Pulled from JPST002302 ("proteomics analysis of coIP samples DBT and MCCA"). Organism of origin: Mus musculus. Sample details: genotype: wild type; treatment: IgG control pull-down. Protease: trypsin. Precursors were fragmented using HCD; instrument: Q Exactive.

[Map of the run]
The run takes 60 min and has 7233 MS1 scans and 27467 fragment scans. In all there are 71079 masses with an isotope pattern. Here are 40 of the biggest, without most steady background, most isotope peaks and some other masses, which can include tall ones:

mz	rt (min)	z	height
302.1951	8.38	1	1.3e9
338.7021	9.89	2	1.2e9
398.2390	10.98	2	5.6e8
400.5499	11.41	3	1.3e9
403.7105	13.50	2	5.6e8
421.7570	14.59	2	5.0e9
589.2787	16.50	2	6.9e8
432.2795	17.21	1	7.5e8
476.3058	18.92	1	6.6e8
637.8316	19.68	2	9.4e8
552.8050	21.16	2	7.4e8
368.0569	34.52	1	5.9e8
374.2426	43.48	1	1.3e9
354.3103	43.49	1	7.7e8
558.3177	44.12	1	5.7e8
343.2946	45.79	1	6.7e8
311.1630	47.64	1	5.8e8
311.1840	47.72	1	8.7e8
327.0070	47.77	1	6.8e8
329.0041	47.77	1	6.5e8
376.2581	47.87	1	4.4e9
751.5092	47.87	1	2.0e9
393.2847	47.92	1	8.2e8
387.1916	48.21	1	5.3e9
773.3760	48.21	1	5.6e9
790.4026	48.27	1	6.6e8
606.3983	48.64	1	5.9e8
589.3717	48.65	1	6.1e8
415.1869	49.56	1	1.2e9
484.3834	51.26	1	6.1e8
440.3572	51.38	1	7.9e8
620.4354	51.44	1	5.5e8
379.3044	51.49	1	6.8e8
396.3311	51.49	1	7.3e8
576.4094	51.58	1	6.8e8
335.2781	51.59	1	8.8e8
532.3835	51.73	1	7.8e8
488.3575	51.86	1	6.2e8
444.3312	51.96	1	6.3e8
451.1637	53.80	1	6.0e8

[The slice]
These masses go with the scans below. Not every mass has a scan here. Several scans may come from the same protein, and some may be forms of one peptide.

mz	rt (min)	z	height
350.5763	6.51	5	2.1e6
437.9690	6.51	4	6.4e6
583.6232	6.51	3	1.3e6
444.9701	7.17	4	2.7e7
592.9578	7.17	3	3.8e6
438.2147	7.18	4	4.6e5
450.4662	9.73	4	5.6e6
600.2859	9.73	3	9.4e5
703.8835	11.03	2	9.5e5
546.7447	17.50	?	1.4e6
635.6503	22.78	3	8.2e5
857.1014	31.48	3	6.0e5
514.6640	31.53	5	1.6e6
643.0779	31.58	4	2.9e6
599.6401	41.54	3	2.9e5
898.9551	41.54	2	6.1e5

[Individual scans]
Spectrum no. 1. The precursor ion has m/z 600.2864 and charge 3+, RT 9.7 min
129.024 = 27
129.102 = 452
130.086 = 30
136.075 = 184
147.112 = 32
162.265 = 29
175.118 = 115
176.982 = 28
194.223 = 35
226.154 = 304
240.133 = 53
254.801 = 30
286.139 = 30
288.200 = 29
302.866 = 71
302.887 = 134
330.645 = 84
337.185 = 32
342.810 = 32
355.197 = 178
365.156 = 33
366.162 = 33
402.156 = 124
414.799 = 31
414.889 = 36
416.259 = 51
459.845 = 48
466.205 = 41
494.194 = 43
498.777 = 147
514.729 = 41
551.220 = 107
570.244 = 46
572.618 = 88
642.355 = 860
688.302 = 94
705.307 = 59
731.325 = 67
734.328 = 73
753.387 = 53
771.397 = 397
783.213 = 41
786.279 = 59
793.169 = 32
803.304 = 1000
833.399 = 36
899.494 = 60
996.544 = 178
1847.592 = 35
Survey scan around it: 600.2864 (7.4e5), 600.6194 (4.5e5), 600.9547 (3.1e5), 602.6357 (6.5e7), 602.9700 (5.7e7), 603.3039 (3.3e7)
Matched peaks:
| m/z | ion |
|---|---|
| 175.12 | y1 +R |
| 288.20 | y2 +L |
| 416.26 | y3 +Q |
| 642.36 | y5 +PE |
| 771.40 | y6 +E |
| 899.49 | y7 +K |
| 996.54 | y8 +P |
| 498.78 | y8++ |
| 365.16 | b3 +RGE(na) |
| 494.19 | b4 +E |
| 551.22 | b5 +G |
| 803.30 | b7 +HD |
| 402.16 | b7++ |
| 514.73 | b9++ +PK |
| 753.39 | y6-H2O |
| 786.28 | b7-NH3 |
| 570.24 | b10-H2O++ |
| 466.21 | a4 |
| 226.15 | int PK |
| 337.19 | int PKE-H2O |
| 355.20 | int PKE |
Candidate sequences:
- RGEEGHDPKEPEQLR with a sodium ion in place of a proton (+21.982 Da) (unlocalised), probability 0.90
Source protein: Heterogeneous nuclear ribonucleoprotein A3 (Hnrnpa3, Q8BG05)

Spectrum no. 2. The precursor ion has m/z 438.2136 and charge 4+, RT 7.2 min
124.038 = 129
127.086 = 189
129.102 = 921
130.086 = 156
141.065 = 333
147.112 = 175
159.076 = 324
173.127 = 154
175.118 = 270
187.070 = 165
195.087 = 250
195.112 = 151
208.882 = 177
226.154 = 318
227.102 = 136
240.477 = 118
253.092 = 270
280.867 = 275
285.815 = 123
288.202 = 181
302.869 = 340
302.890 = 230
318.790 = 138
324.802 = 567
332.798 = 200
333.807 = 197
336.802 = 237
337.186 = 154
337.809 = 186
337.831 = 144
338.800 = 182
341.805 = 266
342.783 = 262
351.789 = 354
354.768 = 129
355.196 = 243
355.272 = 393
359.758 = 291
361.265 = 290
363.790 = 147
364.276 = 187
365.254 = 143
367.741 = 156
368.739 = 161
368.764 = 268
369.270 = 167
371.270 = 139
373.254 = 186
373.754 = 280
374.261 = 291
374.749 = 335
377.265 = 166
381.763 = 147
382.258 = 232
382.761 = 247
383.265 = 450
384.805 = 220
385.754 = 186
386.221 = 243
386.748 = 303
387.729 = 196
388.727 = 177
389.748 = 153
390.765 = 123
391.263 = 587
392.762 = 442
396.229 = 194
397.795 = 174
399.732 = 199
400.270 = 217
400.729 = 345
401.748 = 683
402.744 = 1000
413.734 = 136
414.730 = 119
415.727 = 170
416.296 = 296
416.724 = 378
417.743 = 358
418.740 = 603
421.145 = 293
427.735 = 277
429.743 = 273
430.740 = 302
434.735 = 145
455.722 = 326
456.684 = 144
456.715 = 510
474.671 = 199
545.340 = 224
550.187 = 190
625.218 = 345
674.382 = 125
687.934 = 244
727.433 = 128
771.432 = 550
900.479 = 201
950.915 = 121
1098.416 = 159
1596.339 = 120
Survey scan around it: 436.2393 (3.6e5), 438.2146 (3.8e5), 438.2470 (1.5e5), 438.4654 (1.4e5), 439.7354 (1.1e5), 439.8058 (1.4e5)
Matched peaks:
| m/z | ion |
|---|---|
| 147.11 | y1 +K |
| 416.30 | y3 +LR |
| 545.34 | y4 +Q(deam) |
| 674.38 | y5 +E |
| 771.43 | y6 +P |
| 386.22 | y6++ |
| 900.48 | y7 +E |
| 187.07 | b2 +GE |
| 625.22 | b6 |
| 129.10 | y1-H2O |
| 130.09 | y1-NH3 |
| 159.08 | a2 |
Candidate sequences:
- GEEGHDPKEPEQ(deam)LRK, probability 0.90
Source protein: Heterogeneous nuclear ribonucleoprotein A3 (Hnrnpa3, Q8BG05)

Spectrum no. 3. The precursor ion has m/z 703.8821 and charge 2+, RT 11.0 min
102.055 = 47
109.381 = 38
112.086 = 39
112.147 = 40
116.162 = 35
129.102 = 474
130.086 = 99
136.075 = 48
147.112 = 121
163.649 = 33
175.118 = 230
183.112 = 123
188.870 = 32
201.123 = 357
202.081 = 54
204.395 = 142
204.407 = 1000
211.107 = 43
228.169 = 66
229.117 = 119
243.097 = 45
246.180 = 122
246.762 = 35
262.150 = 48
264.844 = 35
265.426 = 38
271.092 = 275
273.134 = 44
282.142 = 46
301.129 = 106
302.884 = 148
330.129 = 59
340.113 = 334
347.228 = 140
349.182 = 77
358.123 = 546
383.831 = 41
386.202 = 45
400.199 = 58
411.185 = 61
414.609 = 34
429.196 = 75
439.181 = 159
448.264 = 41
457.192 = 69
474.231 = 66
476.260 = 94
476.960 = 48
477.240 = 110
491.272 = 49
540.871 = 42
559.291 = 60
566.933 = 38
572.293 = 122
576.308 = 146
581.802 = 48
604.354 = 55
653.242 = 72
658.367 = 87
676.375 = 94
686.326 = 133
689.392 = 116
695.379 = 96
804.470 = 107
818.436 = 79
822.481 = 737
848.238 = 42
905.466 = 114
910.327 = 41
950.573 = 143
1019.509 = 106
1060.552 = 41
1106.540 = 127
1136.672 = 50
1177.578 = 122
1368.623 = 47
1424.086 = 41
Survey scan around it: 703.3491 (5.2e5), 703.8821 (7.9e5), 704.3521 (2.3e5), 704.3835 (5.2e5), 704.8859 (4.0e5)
Matched peaks:
| m/z | ion |
|---|---|
| 147.11 | y1 +K |
| 246.18 | y2 +V |
| 347.23 | y3 +T |
| 822.48 | y8 |
| 950.57 | y9 +K |
| 1136.67 | y11 +SV |
| 271.09 | b2 +(+26)-ED |
| 358.12 | b3 +S |
| 457.19 | b4 +V |
| 474.23 | b9++ |
| 129.10 | y1-H2O |
| 130.09 | y1-NH3 |
| 228.17 | y2-H2O |
| 804.47 | y8-H2O |
| 340.11 | b3-H2O |
| 439.18 | b4-H2O |
| 572.29 | b11-H2O++ |
| 243.10 | a2 |
| 330.13 | a3 |
| 429.20 | a4 |
| 476.26 | int PGAHL |
| 102.06 | imm. E |
Candidate sequences:
- (+26)-EDSVKPGAHLTVK, probability 0.80
- anything else, probability 0.20
Source protein: Heterogeneous nuclear ribonucleoprotein A3 (Hnrnpa3, Q8BG05), if the peptide is right

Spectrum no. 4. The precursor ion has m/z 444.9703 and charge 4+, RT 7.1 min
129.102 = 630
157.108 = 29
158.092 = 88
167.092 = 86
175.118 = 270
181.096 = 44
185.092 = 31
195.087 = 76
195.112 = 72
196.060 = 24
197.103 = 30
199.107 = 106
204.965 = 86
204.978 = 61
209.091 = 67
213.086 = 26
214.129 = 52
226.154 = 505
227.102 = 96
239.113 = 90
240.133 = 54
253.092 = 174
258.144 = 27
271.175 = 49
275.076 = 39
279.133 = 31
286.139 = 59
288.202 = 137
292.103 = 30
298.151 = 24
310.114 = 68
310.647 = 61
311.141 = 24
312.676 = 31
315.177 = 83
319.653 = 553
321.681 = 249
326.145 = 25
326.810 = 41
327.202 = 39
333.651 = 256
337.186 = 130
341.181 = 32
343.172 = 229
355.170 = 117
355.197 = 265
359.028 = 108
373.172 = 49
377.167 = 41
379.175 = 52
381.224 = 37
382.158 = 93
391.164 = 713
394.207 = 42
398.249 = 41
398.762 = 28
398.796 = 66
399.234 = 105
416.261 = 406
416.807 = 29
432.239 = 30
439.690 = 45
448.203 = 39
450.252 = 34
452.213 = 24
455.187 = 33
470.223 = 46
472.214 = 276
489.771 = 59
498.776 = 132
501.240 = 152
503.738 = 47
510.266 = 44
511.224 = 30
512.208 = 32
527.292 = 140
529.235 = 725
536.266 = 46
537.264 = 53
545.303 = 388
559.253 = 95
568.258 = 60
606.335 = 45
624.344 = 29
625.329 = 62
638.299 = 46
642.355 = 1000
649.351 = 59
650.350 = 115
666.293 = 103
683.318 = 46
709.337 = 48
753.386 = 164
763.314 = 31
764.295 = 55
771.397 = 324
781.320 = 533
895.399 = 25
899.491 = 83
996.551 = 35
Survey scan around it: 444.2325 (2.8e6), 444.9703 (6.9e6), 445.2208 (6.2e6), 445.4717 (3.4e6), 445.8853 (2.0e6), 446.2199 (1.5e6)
Relative to scan 1, the neutral mass is about 21.99 Da lighter. Shared peaks include scan 1's y1, y2, y3, y5, y6, y7, y8 and y8++. Shifted by that mass, divided by the ion's charge: that scan's b3 to 343.17, b4 to 472.21, b5 to 529.24, b7 to 781.32, b7++ to 391.16.
Matched peaks:
| m/z | ion |
|---|---|
| 175.12 | y1 +R |
| 288.20 | y2 +L |
| 416.26 | y3 +Q |
| 545.30 | y4 +E |
| 642.36 | y5 +P |
| 321.68 | y5++ |
| 771.40 | y6 +E |
| 899.49 | y7 +K |
| 450.25 | y7++ |
| 996.55 | y8 +P |
| 498.78 | y8++ |
| 214.13 | b2 +RG |
| 343.17 | b3 +E |
| 472.21 | b4 +E |
| 529.24 | b5 +G |
| 666.29 | b6 +H |
| 333.65 | b6++ |
| 781.32 | b7 +D |
| 391.16 | b7++ |
| 439.69 | b8++ +P |
| 503.74 | b9++ +K |
| 568.26 | b10++ +E |
| 379.18 | b10+++ |
| 157.11 | y1-H2O |
| 158.09 | y1-NH3 |
| 271.18 | y2-NH3 |
| 398.25 | y3-H2O |
| 399.23 | y3-NH3 |
| 527.29 | y4-H2O |
| 624.34 | y5-H2O |
| 625.33 | y5-NH3 |
| 312.68 | y5-H2O++ |
| 753.39 | y6-H2O |
| 489.77 | y8-H2O++ |
| 709.34 | y12-NH3++ |
| 197.10 | b2-NH3 |
| 326.15 | b3-NH3 |
| 455.19 | b4-NH3 |
| 511.22 | b5-H2O |
| 512.21 | b5-NH3 |
| 763.31 | b7-H2O |
| 764.30 | b7-NH3 |
| 382.16 | b7-H2O++ |
| 559.25 | b10-H2O++ |
| 315.18 | a3 |
| 501.24 | a5 |
| 638.30 | a6 |
| 167.09 | int GH-CO |
| 185.09 | int DP-CO |
| 195.09 | int GH |
| 199.11 | int EP-CO |
| 209.09 | int EP-H2O |
| 213.09 | int DP |
| 226.15 | int PK |
| 227.10 | int EP |
| 240.13 | int KE-H2O |
| 253.09 | int HD |
| 258.14 | int KE |
| 310.11 | int GHD |
| 337.19 | int PKE-H2O |
| 341.18 | int DPK |
| 355.20 | int PKE |
| 470.22 | int DPKE |
Candidate sequences:
- RGEEGHDPKEPEQLR, probability 0.99
Source protein: Heterogeneous nuclear ribonucleoprotein A3 (Hnrnpa3, Q8BG05)

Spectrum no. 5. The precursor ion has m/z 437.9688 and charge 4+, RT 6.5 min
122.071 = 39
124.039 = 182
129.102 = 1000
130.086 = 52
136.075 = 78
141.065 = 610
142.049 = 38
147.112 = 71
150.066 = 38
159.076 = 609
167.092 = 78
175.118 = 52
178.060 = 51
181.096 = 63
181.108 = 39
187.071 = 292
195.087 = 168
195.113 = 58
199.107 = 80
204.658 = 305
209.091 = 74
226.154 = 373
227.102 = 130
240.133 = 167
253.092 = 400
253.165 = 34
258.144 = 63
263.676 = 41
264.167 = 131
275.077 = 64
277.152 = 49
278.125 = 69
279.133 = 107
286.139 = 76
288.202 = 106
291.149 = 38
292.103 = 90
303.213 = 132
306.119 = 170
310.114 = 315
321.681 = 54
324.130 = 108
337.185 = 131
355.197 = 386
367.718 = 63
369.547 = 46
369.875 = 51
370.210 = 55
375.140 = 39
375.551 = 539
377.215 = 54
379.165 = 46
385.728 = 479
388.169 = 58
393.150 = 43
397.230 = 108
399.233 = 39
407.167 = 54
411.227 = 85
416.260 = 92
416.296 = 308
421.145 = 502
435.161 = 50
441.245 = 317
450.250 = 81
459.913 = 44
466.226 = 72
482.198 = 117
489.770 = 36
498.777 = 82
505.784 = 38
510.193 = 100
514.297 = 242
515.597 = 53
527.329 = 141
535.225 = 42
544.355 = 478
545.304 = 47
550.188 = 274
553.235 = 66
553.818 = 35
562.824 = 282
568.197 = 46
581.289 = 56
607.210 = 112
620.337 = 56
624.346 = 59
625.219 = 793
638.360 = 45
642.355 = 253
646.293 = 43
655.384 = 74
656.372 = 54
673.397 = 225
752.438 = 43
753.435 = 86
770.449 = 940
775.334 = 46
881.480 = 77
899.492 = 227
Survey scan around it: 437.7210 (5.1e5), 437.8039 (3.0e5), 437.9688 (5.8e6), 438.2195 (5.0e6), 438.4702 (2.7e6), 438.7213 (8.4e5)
Compared with scan 2, the neutral mass is about 0.98 Da lighter. Recurring here: scan 2's b2, b6, y1 and y3. Moved by the same mass, divided by the ion's charge: that scan's y4 to 544.36, y5 to 673.40, y6 to 770.45, y6++ to 385.73, y7 to 899.49.
Matched peaks:
| m/z | ion |
|---|---|
| 147.11 | y1 +K |
| 303.21 | y2 +R |
| 416.30 | y3 +L |
| 544.36 | y4 +Q |
| 673.40 | y5 +E |
| 770.45 | y6 +P |
| 385.73 | y6++ |
| 899.49 | y7 +E |
| 450.25 | y7++ |
| 514.30 | y8++ +K |
| 562.82 | y9++ +P |
| 375.55 | y9+++ |
| 620.34 | y10++ +D |
| 187.07 | b2 +GE |
| 510.19 | b5 +EGH |
| 625.22 | b6 +D |
| 129.10 | y1-H2O |
| 130.09 | y1-NH3 |
| 527.33 | y4-NH3 |
| 264.17 | y4-NH3++ |
| 655.38 | y5-H2O |
| 656.37 | y5-NH3 |
| 752.44 | y6-H2O |
| 377.22 | y6-NH3++ |
| 881.48 | y7-H2O |
| 441.25 | y7-H2O++ |
| 505.78 | y8-NH3++ |
| 553.82 | y9-H2O++ |
| 607.21 | b6-H2O |
| 159.08 | a2 |
| 482.20 | a5 |
| 167.09 | int GH-CO |
| 195.09 | int GH |
| 199.11 | int EP-CO |
| 209.09 | int EP-H2O |
| 226.15 | int PK |
| 227.10 | int EP |
| 240.13 | int KE-H2O |
| 253.09 | int HD |
| 258.14 | int KE |
| 306.12 | int EGH-H2O |
| 310.11 | int GHD |
| 324.13 | int EGH |
| 337.19 | int PKE-H2O |
| 355.20 | int PKE |
| 407.17 | int GHDP |
| 581.29 | int PKEPE |
| 624.35 | int PEQLR |
Candidate sequences:
- GEEGHDPKEPEQLRK, probability 0.99
Source protein: Heterogeneous nuclear ribonucleoprotein A3 (Hnrnpa3, Q8BG05)

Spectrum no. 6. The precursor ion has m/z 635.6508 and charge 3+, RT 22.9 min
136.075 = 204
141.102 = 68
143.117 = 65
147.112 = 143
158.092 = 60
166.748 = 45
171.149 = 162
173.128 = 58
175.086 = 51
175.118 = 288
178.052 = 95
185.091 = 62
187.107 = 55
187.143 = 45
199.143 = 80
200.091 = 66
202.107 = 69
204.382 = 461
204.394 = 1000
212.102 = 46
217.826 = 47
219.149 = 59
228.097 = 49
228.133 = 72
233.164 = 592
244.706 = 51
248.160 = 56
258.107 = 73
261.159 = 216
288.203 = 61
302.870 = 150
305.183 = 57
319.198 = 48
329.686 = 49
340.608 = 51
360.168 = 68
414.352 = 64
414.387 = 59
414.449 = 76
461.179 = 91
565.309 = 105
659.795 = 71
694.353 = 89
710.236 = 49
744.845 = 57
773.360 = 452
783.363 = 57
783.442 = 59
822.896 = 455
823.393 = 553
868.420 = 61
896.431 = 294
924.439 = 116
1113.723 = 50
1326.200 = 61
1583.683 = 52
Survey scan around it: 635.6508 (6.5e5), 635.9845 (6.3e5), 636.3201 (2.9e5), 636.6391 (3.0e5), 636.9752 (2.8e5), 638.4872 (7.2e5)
Matched peaks:
| m/z | ion |
|---|---|
| 175.12 | y1 +R |
| 288.20 | y2 +L |
| 565.31 | y4 +YN |
| 694.35 | y5 +E |
| 823.39 | y6 +E |
| 924.44 | y7 +T |
| 659.80 | y10++ +KE(na)D |
| 744.85 | y12++ +GI |
| 773.36 | y13++ +G |
| 822.90 | y14++ +V |
| 896.43 | y15++ +F |
| 261.16 | b2 +IF |
| 158.09 | y1-NH3 |
| 233.16 | a2 |
| 228.13 | int NL |
| 136.08 | imm. Y |
Candidate sequences:
- IFVGGIKEDTEEYNLR with a sodium ion in place of a proton (+21.982 Da) (unlocalised), probability 0.90
Source protein: Heterogeneous nuclear ribonucleoprotein A3 (Hnrnpa3, Q8BG05)

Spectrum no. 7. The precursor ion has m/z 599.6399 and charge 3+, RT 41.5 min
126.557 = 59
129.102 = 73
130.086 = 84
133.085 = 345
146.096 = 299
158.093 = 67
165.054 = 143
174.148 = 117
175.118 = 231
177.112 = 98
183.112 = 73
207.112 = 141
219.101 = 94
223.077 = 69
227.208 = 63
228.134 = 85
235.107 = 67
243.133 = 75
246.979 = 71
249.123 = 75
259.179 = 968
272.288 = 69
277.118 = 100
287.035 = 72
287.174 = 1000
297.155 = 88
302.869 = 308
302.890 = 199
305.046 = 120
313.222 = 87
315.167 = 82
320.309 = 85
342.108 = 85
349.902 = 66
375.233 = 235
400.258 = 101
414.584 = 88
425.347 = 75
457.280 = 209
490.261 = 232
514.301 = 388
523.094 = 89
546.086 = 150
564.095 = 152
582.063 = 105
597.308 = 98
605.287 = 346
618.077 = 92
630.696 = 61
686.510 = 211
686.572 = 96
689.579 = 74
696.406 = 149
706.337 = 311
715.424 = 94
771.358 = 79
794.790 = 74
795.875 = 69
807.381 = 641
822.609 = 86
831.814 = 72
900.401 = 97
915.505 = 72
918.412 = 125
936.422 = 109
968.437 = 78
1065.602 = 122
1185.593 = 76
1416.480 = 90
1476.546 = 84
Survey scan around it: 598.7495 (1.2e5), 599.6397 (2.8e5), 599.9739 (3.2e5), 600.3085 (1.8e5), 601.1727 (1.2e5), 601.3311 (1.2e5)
Matched peaks:
| m/z | ion |
|---|---|
| 175.12 | y1 +R |
| 375.23 | y3 +SL |
| 490.26 | y4 +D |
| 605.29 | y5 +D |
| 706.34 | y6 +T |
| 807.38 | y7 +T |
| 936.42 | y8 +E |
| 287.17 | b2 +(+26)-LF |
| 400.26 | b3 +I |
| 457.28 | b4 +G |
| 514.30 | b5 +G |
| 158.09 | y1-NH3 |
| 918.41 | y8-H2O |
| 696.41 | b7-H2O |
| 259.18 | a2 |
| 207.11 | int SF-CO |
| 228.13 | int IGG |
| 235.11 | int SF |
| 249.12 | int FE-CO |
| 277.12 | int FE |
| 315.17 | int GGLS |
Candidate sequences:
- (+26)-LFIGGLSFETTDDSLR, probability 0.90
Source protein: Heterogeneous nuclear ribonucleoprotein A3 (Hnrnpa3, Q8BG05)

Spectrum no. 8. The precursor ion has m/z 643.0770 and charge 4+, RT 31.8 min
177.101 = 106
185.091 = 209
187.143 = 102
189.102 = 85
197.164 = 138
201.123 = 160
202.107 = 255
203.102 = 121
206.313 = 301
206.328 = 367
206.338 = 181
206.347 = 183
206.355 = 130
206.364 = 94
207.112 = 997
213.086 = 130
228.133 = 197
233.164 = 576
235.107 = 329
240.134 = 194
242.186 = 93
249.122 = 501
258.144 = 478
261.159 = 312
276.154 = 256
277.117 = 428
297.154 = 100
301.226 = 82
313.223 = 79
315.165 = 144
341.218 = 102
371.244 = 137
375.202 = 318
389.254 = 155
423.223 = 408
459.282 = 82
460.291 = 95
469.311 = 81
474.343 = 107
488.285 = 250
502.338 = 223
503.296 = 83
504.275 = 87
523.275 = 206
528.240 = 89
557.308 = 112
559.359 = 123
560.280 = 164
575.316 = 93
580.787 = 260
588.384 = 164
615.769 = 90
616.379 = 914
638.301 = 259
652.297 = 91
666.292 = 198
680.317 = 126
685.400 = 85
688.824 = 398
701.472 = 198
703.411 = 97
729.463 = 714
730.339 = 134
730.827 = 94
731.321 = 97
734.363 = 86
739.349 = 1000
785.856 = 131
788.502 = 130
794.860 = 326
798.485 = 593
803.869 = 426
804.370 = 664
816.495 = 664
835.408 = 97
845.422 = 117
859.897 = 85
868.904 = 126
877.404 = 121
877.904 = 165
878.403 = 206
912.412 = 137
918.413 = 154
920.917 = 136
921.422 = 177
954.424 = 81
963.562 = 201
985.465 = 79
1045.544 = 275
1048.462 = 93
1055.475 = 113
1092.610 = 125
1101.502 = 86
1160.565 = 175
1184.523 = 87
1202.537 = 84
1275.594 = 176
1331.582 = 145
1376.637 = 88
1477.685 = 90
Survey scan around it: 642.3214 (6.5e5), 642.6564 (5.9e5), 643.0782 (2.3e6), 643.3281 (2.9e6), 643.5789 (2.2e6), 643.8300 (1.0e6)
Matched peaks:
| m/z | ion |
|---|---|
| 276.15 | y2 +EK |
| 423.22 | y3 +F |
| 560.28 | y4 +H |
| 845.42 | y6 +RE |
| 1045.54 | y8 +SL |
| 523.28 | y8++ |
| 1160.57 | y9 +D |
| 580.79 | y9++ |
| 1275.59 | y10 +D |
| 638.30 | y10++ |
| 1376.64 | y11 +T |
| 688.82 | y11++ |
| 1477.69 | y12 +T |
| 739.35 | y12++ |
| 803.87 | y13++ +E |
| 877.40 | y14++ +F |
| 920.92 | y15++ +S |
| 242.19 | b2 +KL |
| 389.25 | b3 +F |
| 502.34 | b4 +I |
| 559.36 | b5 +G |
| 616.38 | b6 +G |
| 729.46 | b7 +L |
| 816.50 | b8 +S |
| 963.56 | b9 +F |
| 1092.61 | b10 +E |
| 258.14 | y2-H2O |
| 680.32 | y11-NH3++ |
| 730.34 | y12-H2O++ |
| 794.86 | y13-H2O++ |
| 912.41 | y15-NH3++ |
| 371.24 | b3-H2O |
| 798.49 | b8-H2O |
| 474.34 | a4 |
| 588.38 | a6 |
| 701.47 | a7 |
| 788.50 | a8 |
| 185.09 | int TT-H2O |
| 201.12 | int LS |
| 203.10 | int TT |
| 207.11 | int SF-CO |
| 228.13 | int IGG |
| 233.16 | int LF-CO |
| 235.11 | int SF |
| 249.12 | int FE-CO |
| 261.16 | int LF |
| 277.12 | int FE |
| 315.17 | int GGLS |
| 341.22 | int IGGL |
| 375.20 | int FIGG |
| 804.37 | y13++ iso1 |
| 877.90 | y14++ iso1 |
| 878.40 | y14++ iso2 |
| 921.42 | y15++ iso1 |
Candidate sequences:
- KLFIGGLSFETTDDSLREHFEK, probability 0.99
Source protein: Heterogeneous nuclear ribonucleoprotein A3 (Hnrnpa3, Q8BG05)

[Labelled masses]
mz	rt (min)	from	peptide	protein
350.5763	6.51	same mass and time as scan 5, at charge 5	GEEGHDPKEPEQLRK	Hnrnpa3
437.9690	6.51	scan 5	GEEGHDPKEPEQLRK	Hnrnpa3
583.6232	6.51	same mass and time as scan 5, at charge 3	GEEGHDPKEPEQLRK	Hnrnpa3
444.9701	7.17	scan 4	RGEEGHDPKEPEQLR	Hnrnpa3
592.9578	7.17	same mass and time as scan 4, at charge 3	RGEEGHDPKEPEQLR	Hnrnpa3
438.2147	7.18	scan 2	GEEGHDPKEPEQ(deam)LRK	Hnrnpa3
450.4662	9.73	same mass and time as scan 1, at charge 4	RGEEGHDPKEPEQLR + a sodium ion in place of a proton (+21.982 Da) (site open)	Hnrnpa3
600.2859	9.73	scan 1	RGEEGHDPKEPEQLR plus a sodium ion in place of a proton (+21.982 Da), site not determined	Hnrnpa3
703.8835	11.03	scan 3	(+26)-EDSVKPGAHLTVK (uncertain)	Hnrnpa3, if the peptide is right
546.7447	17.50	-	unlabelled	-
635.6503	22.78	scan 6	IFVGGIKEDTEEYNLR + a sodium ion in place of a proton (+21.982 Da) (site open)	Hnrnpa3
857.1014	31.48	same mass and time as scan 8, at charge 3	KLFIGGLSFETTDDSLREHFEK	Hnrnpa3
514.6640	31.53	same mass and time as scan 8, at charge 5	KLFIGGLSFETTDDSLREHFEK	Hnrnpa3
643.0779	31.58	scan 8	KLFIGGLSFETTDDSLREHFEK	Hnrnpa3
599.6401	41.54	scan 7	(+26)-LFIGGLSFETTDDSLR	Hnrnpa3
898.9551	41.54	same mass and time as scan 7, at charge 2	(+26)-LFIGGLSFETTDDSLR	Hnrnpa3

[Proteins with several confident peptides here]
- Scans 1, 2, 4, 5, 6, 7 and 8: 5 peptides of Heterogeneous nuclear ribonucleoprotein A3 (Hnrnpa3, Q8BG05). These scans cover residues 21-57 and 128-143 of its 379 residues. Scan 3 may belong here too.